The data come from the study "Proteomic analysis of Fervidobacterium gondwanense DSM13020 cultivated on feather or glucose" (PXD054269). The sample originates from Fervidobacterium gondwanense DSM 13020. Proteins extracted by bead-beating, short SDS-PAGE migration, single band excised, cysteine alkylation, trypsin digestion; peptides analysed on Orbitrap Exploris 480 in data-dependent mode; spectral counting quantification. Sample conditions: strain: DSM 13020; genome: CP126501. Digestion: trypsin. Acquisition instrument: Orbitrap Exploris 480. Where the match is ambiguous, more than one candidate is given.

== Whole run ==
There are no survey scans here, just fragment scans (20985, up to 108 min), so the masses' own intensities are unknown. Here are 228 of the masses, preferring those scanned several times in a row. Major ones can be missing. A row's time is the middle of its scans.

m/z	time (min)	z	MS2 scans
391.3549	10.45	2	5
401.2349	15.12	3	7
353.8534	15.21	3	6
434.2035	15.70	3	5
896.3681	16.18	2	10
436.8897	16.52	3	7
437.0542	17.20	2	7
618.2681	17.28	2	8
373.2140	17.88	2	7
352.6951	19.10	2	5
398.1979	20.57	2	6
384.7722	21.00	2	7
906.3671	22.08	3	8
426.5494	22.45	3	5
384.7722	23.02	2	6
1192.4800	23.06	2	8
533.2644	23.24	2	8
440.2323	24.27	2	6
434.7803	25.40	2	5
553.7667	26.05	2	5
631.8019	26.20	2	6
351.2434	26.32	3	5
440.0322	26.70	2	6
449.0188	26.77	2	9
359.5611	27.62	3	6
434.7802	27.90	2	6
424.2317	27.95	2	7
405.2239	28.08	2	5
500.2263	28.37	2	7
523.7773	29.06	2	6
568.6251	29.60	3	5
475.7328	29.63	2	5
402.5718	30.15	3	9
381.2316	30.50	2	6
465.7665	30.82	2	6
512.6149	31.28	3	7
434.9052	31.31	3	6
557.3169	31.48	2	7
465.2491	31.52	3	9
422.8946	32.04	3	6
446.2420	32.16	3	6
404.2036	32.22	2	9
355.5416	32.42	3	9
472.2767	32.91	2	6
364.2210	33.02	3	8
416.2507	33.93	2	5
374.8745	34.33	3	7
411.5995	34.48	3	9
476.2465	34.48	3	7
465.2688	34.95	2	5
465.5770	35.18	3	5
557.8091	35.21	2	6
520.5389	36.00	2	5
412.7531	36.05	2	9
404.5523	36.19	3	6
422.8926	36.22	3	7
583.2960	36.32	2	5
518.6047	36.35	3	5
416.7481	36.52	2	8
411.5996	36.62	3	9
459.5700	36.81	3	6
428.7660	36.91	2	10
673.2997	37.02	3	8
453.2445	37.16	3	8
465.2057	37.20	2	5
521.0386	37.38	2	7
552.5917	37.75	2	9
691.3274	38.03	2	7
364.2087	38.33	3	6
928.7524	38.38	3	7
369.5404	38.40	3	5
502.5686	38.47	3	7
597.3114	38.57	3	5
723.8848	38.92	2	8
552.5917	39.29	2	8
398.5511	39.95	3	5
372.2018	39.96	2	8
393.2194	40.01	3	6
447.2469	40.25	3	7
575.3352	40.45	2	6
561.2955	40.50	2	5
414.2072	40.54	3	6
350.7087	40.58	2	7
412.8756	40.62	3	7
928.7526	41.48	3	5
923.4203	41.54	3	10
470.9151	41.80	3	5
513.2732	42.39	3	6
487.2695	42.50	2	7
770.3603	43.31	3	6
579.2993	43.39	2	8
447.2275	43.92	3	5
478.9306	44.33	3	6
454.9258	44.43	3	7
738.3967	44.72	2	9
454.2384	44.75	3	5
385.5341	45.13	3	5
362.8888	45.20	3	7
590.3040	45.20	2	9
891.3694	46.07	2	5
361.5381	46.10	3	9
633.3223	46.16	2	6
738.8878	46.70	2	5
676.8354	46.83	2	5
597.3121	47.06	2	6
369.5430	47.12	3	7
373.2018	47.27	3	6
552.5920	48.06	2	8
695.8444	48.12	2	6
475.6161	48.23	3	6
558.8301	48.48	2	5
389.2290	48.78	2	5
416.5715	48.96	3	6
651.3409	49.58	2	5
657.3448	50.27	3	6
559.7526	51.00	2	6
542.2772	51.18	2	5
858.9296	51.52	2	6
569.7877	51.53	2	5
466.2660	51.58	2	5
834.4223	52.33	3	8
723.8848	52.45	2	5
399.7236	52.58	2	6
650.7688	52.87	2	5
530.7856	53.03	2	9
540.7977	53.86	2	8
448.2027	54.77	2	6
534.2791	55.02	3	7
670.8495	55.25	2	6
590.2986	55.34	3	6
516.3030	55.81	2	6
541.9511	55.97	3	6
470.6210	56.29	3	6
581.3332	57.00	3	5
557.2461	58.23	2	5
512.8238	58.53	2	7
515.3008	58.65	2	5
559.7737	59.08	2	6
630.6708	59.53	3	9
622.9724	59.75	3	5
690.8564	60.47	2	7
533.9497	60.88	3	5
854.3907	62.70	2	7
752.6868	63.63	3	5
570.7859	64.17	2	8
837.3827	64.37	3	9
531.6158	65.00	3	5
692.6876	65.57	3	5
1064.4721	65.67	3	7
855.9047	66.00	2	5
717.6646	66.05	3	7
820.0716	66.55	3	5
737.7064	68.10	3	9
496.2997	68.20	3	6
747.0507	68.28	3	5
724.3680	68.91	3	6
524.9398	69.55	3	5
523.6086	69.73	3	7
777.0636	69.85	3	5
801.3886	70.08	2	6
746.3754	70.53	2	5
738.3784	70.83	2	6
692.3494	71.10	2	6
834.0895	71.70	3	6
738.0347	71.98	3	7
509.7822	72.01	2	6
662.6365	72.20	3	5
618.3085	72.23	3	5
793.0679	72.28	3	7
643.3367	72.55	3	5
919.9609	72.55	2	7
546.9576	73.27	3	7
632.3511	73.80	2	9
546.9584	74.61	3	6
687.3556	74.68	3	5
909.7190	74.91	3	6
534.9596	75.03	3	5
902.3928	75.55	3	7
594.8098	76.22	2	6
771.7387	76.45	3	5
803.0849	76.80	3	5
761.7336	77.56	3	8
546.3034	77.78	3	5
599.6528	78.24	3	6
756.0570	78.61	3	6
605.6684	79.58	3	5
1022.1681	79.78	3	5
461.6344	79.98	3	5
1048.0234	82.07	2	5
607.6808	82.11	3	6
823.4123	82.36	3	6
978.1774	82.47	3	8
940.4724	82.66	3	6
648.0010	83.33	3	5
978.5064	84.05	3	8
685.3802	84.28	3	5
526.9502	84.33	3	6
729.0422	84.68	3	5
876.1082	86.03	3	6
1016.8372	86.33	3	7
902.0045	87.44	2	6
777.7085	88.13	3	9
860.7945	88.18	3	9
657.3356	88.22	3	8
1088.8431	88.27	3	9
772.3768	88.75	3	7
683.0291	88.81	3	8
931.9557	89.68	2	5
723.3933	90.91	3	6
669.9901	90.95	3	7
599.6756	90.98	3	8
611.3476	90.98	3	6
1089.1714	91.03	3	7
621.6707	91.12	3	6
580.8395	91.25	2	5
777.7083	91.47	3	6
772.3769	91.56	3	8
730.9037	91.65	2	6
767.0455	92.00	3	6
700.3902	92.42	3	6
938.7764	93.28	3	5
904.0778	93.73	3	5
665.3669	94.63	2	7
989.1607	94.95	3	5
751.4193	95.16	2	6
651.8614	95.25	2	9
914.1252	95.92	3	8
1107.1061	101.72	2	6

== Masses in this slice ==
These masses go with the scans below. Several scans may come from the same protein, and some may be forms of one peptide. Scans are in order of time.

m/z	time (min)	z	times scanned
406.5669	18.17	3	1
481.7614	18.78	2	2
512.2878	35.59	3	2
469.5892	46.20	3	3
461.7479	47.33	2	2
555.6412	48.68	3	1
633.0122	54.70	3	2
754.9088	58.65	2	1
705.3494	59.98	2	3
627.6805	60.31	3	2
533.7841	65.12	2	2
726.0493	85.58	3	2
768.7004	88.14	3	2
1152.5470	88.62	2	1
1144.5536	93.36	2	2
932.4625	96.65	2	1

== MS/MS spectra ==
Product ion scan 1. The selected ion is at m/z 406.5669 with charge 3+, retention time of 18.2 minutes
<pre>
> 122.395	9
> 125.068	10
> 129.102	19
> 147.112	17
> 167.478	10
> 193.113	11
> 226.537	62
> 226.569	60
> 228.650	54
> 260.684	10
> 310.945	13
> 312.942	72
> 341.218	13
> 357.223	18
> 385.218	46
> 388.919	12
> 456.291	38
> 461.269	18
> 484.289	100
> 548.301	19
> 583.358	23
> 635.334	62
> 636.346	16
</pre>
Sequence: VREVVSSSNIK (0.99)
Protein: Triosephosphate isomerase (tpiA, A0A1M7T648)
Fragment matches: 147.11 (y1) | 461.27 (y4) | 548.30 (y5) | 635.33 (y6) | 385.22 (b3) | 193.11 (b3^2+) | 484.29 (b4) | 583.36 (b5) | 129.10 (y1-18) | 357.22 (a3) | 456.29 (a4)

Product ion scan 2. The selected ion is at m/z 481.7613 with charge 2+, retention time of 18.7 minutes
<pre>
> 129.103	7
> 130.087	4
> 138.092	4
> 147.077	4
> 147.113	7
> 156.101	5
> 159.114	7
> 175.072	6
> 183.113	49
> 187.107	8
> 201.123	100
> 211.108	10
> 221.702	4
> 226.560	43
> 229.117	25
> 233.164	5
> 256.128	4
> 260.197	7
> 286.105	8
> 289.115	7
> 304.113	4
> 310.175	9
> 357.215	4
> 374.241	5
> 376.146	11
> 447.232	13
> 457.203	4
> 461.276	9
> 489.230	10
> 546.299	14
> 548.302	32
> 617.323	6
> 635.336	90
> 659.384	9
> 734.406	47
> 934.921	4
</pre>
Relative to scan 1, the neutral mass is about 255.17 Da lighter. The peaks in common include that scan's y1, y4, y5 and y6. Shifted by that mass: that scan's b4 to 229.12 (b2 here).
Sequence: EVVSSSNIK (0.99)
Protein: Triosephosphate isomerase (tpiA, A0A1M7T648)
Fragment matches: 147.11 (y1) | 260.20 (y2) | 374.24 (y3) | 461.28 (y4) | 548.30 (y5) | 635.34 (y6) | 734.41 (y7) | 229.12 (b2) | 129.10 (y1-18) | 130.09 (y1-17) | 357.22 (y3-17) | 617.32 (y6-18) | 211.11 (b2-18) | 310.18 (b3-18) | 201.12 (a2) | 147.08 (int SS-28) | 159.11 (int VS-28) | 175.07 (int SS) | 187.11 (int VS) | 289.12 (int SSN) | 376.15 (int SSSN)

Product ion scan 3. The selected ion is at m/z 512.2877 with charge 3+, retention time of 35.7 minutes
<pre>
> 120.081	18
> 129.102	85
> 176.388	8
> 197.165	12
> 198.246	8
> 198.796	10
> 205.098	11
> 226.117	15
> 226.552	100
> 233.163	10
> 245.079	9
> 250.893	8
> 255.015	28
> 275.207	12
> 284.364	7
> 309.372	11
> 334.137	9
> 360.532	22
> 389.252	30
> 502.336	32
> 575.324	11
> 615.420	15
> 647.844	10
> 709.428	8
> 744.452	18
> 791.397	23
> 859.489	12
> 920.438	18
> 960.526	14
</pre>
Sequence: KIFGETDELINKK (0.99)
Protein: Triosephosphate isomerase (tpiA, A0A1M7T648)
Fragment matches: 275.21 (y2) | 502.34 (y4) | 615.42 (y5) | 744.45 (y6) | 859.49 (y7) | 960.53 (y8) | 389.25 (b3) | 575.32 (b5) | 791.40 (b7) | 920.44 (b8) | 129.10 (y1-18) | 334.14 (int FGE) | 120.08 (imm. F)

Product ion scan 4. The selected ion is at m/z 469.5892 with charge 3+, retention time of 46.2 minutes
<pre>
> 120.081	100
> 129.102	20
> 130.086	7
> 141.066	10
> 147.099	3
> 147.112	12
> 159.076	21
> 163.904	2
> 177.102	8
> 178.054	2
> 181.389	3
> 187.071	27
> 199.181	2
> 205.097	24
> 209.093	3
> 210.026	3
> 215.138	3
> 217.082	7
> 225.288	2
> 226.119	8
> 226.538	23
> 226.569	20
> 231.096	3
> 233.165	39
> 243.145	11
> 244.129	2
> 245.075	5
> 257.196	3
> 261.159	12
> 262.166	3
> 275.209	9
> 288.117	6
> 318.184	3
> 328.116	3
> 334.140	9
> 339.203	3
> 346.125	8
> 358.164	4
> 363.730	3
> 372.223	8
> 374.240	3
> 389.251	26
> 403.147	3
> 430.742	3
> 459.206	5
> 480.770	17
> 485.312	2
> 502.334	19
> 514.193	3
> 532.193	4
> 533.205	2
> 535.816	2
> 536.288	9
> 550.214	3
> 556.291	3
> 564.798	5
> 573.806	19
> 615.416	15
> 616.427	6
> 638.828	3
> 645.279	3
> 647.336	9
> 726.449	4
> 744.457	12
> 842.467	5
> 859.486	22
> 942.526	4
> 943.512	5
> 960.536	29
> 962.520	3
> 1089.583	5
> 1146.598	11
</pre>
Against scan 3, the neutral mass is about 128.10 Da lighter. Recurring here: scan 3's y2, y4, y5, y6, y7 and y8. Moved by the same mass: scan 3's b3 to 261.16 (b2 here).
Sequence: IFGETDELINKK (0.99)
Protein: Triosephosphate isomerase (tpiA, A0A1M7T648)
Fragment matches: 147.11 (y1) | 275.21 (y2) | 389.25 (y3) | 502.33 (y4) | 615.42 (y5) | 744.46 (y6) | 859.49 (y7) | 960.54 (y8) | 480.77 (y8^2+) | 1089.58 (y9) | 1146.60 (y10) | 573.81 (y10^2+) | 647.34 (y11^2+) | 261.16 (b2) | 318.18 (b3) | 129.10 (y1-18) | 130.09 (y1-17) | 257.20 (y2-18) | 372.22 (y3-17) | 485.31 (y4-17) | 726.45 (y6-18) | 363.73 (y6-18^2+) | 842.47 (y7-17) | 942.53 (y8-18) | 943.51 (y8-17) | 536.29 (y9-18^2+) | 564.80 (y10-18^2+) | 638.83 (y11-17^2+) | 243.15 (b2-18) | 645.28 (b6-18) | 233.17 (a2) | 159.08 (int GE-28) | 177.10 (int FG-28) | 187.07 (int GE) | 205.10 (int FG) | 217.08 (int TD) | 231.10 (int ET) | 245.08 (int DE) | 288.12 (int GET) | 328.12 (int ETD-18) | 334.14 (int FGE) | 346.13 (int ETD) | 403.15 (int GETD) | 459.21 (int TDEL) | 120.08 (imm. F)

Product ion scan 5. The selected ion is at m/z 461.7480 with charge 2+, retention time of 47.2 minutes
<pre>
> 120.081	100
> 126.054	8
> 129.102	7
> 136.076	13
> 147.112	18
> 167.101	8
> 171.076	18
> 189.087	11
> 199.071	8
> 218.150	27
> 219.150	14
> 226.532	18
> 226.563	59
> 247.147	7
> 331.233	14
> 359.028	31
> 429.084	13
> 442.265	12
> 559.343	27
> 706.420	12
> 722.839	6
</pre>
Sequence: ESFVELAK (0.99)
Protein: Triosephosphate isomerase (tpiA, A0A1M7T648)
Fragment matches: 147.11 (y1) | 218.15 (y2) | 331.23 (y3) | 559.34 (y5) | 129.10 (y1-18) | 442.27 (y4-18) | 199.07 (b2-18) | 189.09 (a2) | 120.08 (imm. F)

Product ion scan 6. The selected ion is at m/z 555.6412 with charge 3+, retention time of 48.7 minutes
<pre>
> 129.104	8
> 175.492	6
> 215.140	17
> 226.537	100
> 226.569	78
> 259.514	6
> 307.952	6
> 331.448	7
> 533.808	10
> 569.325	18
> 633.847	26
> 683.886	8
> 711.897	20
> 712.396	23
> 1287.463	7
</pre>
Sequence: ELGVEAVIIGHSERR (0.90)
Protein: Triosephosphate isomerase (tpiA, A0A1M7T648)
Fragment matches: 533.81 (y9^2+) | 569.33 (y10^2+) | 633.85 (y11^2+) | 711.90 (y13^2+) | 215.14 (a2) | 712.40 (y13^2+ isotope)

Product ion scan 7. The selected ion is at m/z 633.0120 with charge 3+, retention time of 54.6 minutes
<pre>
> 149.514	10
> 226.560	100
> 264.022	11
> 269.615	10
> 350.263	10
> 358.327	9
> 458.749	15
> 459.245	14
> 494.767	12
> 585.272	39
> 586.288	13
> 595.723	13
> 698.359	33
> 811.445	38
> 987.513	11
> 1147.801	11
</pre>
Sequence: M[Oxidation]LKELGVEAVIIGHSER (0.90)
Protein: Triosephosphate isomerase (tpiA, A0A1M7T648)
Fragment matches: 585.27 (y5) | 698.36 (y6) | 811.45 (y7) | 458.75 (b8^2+) | 987.51 (b9)

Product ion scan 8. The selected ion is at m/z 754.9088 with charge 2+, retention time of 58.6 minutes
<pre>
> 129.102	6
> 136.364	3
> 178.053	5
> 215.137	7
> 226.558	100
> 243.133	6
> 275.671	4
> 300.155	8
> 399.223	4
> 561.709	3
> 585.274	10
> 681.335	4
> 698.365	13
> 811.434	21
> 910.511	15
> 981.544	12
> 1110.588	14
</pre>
Sequence: ELGVEAVIIGHSER (0.99)
Protein: Triosephosphate isomerase (tpiA, A0A1M7T648)
Fragment matches: 585.27 (y5) | 811.43 (y7) | 910.51 (y8) | 1110.59 (y10) | 243.13 (b2) | 300.16 (b3) | 399.22 (b4) | 698.37 (b7) | 681.34 (y6-17) | 215.14 (a2)

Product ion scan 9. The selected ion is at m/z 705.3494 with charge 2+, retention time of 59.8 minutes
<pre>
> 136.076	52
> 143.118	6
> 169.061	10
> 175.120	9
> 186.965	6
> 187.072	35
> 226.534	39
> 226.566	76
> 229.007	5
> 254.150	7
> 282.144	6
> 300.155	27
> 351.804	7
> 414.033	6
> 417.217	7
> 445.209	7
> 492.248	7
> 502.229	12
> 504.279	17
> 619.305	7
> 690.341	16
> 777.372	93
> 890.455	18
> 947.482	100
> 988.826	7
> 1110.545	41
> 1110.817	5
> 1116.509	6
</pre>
Sequence: EGLYGISADEVTR (0.99)
Protein: Triosephosphate isomerase (tpiA, A0A1M7T648)
Fragment matches: 175.12 (y1) | 504.28 (y4) | 619.31 (y5) | 690.34 (y6) | 777.37 (y7) | 890.46 (y8) | 947.48 (y9) | 1110.55 (y10) | 187.07 (b2) | 300.16 (b3) | 169.06 (b2-18) | 282.14 (b3-18) | 445.21 (b4-18) | 502.23 (b5-18) | 1116.51 (b11-18) | 136.08 (imm. Y)

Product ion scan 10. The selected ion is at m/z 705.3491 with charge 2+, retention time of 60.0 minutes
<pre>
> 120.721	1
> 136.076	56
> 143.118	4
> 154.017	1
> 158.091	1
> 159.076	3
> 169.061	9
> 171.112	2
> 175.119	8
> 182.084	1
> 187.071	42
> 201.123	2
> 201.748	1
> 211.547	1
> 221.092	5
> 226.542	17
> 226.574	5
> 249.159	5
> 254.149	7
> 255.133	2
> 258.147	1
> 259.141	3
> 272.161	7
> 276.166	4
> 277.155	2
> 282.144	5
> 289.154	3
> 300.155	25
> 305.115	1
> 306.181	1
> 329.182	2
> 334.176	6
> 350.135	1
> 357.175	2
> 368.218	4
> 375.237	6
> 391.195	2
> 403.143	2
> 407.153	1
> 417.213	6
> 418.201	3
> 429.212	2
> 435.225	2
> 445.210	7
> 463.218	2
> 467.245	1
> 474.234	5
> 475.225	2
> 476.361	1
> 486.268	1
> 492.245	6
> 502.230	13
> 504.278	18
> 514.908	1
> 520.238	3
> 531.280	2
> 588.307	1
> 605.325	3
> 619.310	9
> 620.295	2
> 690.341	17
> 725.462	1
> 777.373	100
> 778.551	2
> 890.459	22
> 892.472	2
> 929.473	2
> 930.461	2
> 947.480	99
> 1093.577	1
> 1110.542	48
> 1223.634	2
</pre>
The same precursor as scan 9 and at about the same time. The peaks in common include that scan's y1, y4, y5, y6, y7, y8, y9 and y10.
Sequence: EGLYGISADEVTR (0.99)
Protein: Triosephosphate isomerase (tpiA, A0A1M7T648)
Fragment matches: 175.12 (y1) | 276.17 (y2) | 375.24 (y3) | 504.28 (y4) | 619.31 (y5) | 690.34 (y6) | 777.37 (y7) | 890.46 (y8) | 947.48 (y9) | 1110.54 (y10) | 1223.63 (y11) | 187.07 (b2) | 300.16 (b3) | 463.22 (b4) | 520.24 (b5) | 158.09 (y1-17) | 259.14 (y2-17) | 486.27 (y4-18) | 929.47 (y9-18) | 930.46 (y9-17) | 169.06 (b2-18) | 282.14 (b3-18) | 445.21 (b4-18) | 502.23 (b5-18) | 159.08 (a2) | 272.16 (a3) | 435.23 (a4) | 492.25 (a5) | 143.12 (int GL-28) | 171.11 (int GL) | 201.12 (int IS) | 221.09 (int YG) | 249.16 (int LY-28) | 258.15 (int GIS) | 277.16 (int LY) | 329.18 (int GISA) | 334.18 (int GLY) | 391.20 (int GLYG) | 403.14 (int SADE) | 136.08 (imm. Y)

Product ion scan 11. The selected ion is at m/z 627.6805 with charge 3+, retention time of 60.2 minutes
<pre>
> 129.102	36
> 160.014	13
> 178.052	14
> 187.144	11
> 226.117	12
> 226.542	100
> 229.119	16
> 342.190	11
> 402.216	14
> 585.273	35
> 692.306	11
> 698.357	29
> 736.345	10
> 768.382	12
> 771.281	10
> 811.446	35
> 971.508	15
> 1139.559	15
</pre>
Against scan 7, this peptide measures about 15.99 Da lighter. Recurring here: scan 7's y5, y6 and y7. Moved by the same mass: that scan's b9 to 971.51.
Sequence: MLKELGVEAVIIGHSER (0.90)
Protein: Triosephosphate isomerase (tpiA, A0A1M7T648)
Fragment matches: 585.27 (y5) | 698.36 (y6) | 811.45 (y7) | 971.51 (b9)

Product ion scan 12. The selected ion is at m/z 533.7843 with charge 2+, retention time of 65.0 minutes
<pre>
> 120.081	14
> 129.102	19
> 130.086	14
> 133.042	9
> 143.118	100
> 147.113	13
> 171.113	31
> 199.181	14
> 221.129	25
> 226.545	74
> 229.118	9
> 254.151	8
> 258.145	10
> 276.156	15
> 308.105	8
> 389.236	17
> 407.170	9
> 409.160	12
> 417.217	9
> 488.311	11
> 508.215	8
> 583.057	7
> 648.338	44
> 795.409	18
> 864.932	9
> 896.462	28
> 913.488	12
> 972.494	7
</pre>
Sequence: GLTFC[Carbamidomethyl]VLEK (0.99)
Protein: Triosephosphate isomerase (tpiA, A0A1M7T648)
Fragment matches: 147.11 (y1) | 276.16 (y2) | 389.24 (y3) | 488.31 (y4) | 648.34 (y5) | 795.41 (y6) | 896.46 (y7) | 171.11 (b2) | 129.10 (y1-18) | 130.09 (y1-17) | 258.15 (y2-18) | 254.15 (b3-18) | 143.12 (a2) | 308.11 (int FC[Carbamidomethyl]) | 120.08 (imm. F) | 133.04 (imm. C(cam))

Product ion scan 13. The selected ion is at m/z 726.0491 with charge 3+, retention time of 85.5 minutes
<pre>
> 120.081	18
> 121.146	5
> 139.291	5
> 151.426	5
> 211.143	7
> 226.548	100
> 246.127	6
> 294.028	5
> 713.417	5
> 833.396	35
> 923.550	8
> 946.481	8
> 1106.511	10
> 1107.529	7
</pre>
Sequence: ALKEGLTPIFC[Carbamidomethyl]IGETLEER (0.90)
Protein: Triosephosphate isomerase (tpiA, A0A1M7T648)
Fragment matches: 833.40 (y7) | 946.48 (y8) | 1106.51 (y9) | 713.42 (b7) | 923.55 (b9) | 120.08 (imm. F)

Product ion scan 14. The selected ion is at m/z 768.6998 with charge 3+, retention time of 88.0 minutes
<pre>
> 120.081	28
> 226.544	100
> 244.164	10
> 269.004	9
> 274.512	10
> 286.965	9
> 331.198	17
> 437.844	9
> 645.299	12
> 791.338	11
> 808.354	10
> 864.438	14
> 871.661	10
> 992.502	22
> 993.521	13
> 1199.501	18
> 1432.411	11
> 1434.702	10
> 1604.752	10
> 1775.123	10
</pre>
Sequence: LAAQNM[Oxidation]YFEDIGAFTGEVSPK (0.90)
Protein: Triosephosphate isomerase (tpiA, A0A1M7T648)
Fragment matches: 244.16 (y2) | 331.20 (y3) | 864.44 (y8) | 992.50 (y10) | 645.30 (b6) | 808.35 (b7) | 1199.50 (b10) | 791.34 (b7-17) | 120.08 (imm. F)

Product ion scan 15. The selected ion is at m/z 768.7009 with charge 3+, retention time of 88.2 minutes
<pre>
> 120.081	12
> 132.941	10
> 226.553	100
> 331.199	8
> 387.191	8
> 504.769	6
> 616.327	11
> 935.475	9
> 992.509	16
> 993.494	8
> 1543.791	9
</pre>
Sequence: LAAQNM[Oxidation]YFEDIGAFTGEVSPK (0.60)
Protein: Triosephosphate isomerase (tpiA, A0A1M7T648), if the peptide is right
Fragment matches: 331.20 (y3) | 616.33 (y6) | 935.48 (y9) | 992.51 (y10) | 120.08 (imm. F)

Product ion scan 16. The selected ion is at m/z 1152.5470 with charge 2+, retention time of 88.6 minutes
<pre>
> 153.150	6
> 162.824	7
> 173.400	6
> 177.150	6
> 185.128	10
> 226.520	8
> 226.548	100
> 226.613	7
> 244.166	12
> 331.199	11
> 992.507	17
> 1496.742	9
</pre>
Same neutral mass as scan 14, in a different charge state. Recurring here: scan 14's y2, y3 and y10.
Sequence: LAAQNM[Oxidation]YFEDIGAFTGEVSPK (0.90)
Protein: Triosephosphate isomerase (tpiA, A0A1M7T648)
Fragment matches: 244.17 (y2) | 331.20 (y3) | 992.51 (y10) | 1496.74 (y14) | 185.13 (b2)

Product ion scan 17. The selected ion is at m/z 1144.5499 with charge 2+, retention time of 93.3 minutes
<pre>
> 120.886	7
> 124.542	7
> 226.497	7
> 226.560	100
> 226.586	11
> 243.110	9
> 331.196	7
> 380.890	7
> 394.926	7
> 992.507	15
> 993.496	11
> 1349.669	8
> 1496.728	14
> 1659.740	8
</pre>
Compared with scan 16, the neutral mass is about 15.99 Da lighter. The peaks in common include scan 16's y3, y10 and y14.
Sequence: LAAQNMYFEDIGAFTGEVSPK (0.60)
Protein: Triosephosphate isomerase (tpiA, A0A1M7T648), if the peptide is right
Fragment matches: 331.20 (y3) | 992.51 (y10) | 1349.67 (y13) | 1496.73 (y14)

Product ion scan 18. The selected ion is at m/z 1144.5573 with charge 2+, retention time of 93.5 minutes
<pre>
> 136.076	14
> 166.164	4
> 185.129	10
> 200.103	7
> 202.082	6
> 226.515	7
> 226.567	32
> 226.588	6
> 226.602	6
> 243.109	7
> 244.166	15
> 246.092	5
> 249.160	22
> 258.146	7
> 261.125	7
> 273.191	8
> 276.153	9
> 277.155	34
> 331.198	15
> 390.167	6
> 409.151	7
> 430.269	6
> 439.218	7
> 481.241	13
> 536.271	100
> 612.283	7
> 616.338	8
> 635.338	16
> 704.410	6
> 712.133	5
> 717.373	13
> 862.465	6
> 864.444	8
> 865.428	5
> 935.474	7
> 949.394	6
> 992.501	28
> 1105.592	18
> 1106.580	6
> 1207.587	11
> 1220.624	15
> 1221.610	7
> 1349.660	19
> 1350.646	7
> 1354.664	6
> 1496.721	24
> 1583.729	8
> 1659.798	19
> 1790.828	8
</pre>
Relative to scan 14, the neutral mass is about 15.98 Da lighter. The peaks in common include that scan's y2, y3, y8 and y10.
Sequence: LAAQNMYFEDIGAFTGEVSPK (0.90)
Protein: Triosephosphate isomerase (tpiA, A0A1M7T648)
Fragment matches: 244.17 (y2) | 331.20 (y3) | 430.27 (y4) | 616.34 (y6) | 717.37 (y7) | 864.44 (y8) | 935.47 (y9) | 992.50 (y10) | 1105.59 (y11) | 1220.62 (y12) | 1349.66 (y13) | 1496.72 (y14) | 1659.80 (y15) | 1790.83 (y16) | 185.13 (b2) | 481.24 (b5-17) | 612.28 (b6-17) | 136.08 (imm. Y)

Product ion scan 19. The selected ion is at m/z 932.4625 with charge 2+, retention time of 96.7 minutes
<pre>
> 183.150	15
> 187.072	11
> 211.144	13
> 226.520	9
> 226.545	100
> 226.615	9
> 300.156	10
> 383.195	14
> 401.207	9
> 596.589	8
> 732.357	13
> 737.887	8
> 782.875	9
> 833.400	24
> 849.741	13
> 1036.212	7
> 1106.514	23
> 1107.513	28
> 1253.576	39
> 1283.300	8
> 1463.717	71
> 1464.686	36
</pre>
Against scan 13, the neutral mass is about 312.22 Da lighter. The peaks in common include that scan's y7 and y9. Moved by the same mass: that scan's b7 to 401.21 (b4 here).
Sequence: EGLTPIFC[Carbamidomethyl]IGETLEER (0.90)
Protein: Triosephosphate isomerase (tpiA, A0A1M7T648)
Fragment matches: 833.40 (y7) | 1106.51 (y9) | 1253.58 (y10) | 1463.72 (y12) | 732.36 (y12^2+) | 782.88 (y13^2+) | 187.07 (b2) | 300.16 (b3) | 401.21 (b4) | 383.20 (b4-18) | 183.15 (int PI-28) | 211.14 (int PI) | 1107.51 (y9 isotope)

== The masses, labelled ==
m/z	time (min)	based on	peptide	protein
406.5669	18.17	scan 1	VREVVSSSNIK	tpiA
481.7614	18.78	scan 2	EVVSSSNIK	tpiA
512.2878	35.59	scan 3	KIFGETDELINKK	tpiA
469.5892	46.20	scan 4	IFGETDELINKK	tpiA
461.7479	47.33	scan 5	ESFVELAK	tpiA
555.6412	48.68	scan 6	ELGVEAVIIGHSERR	tpiA
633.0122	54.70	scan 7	M[Oxidation]LKELGVEAVIIGHSER	tpiA
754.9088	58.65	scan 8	ELGVEAVIIGHSER	tpiA
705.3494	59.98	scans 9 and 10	EGLYGISADEVTR	tpiA
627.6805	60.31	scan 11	MLKELGVEAVIIGHSER	tpiA
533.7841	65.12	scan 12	GLTFC[Carbamidomethyl]VLEK	tpiA
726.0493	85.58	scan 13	ALKEGLTPIFC[Carbamidomethyl]IGETLEER	tpiA
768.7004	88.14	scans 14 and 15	LAAQNM[Oxidation]YFEDIGAFTGEVSPK	tpiA
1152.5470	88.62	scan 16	LAAQNM[Oxidation]YFEDIGAFTGEVSPK	tpiA
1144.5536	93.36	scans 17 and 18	LAAQNMYFEDIGAFTGEVSPK	tpiA
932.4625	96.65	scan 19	EGLTPIFC[Carbamidomethyl]IGETLEER	tpiA

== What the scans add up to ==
- Scans 1, 2, 3, 4, 5, 6, 7, 8, 9, 10, 11, 12, 13, 14, 16, 18 and 19: 13 peptides of Triosephosphate isomerase (tpiA, A0A1M7T648). These scans cover residues 39-101, 105-123, 126-134, 138-150 and 229-236 of its 243 residues. Scans 15 and 17 may belong here too.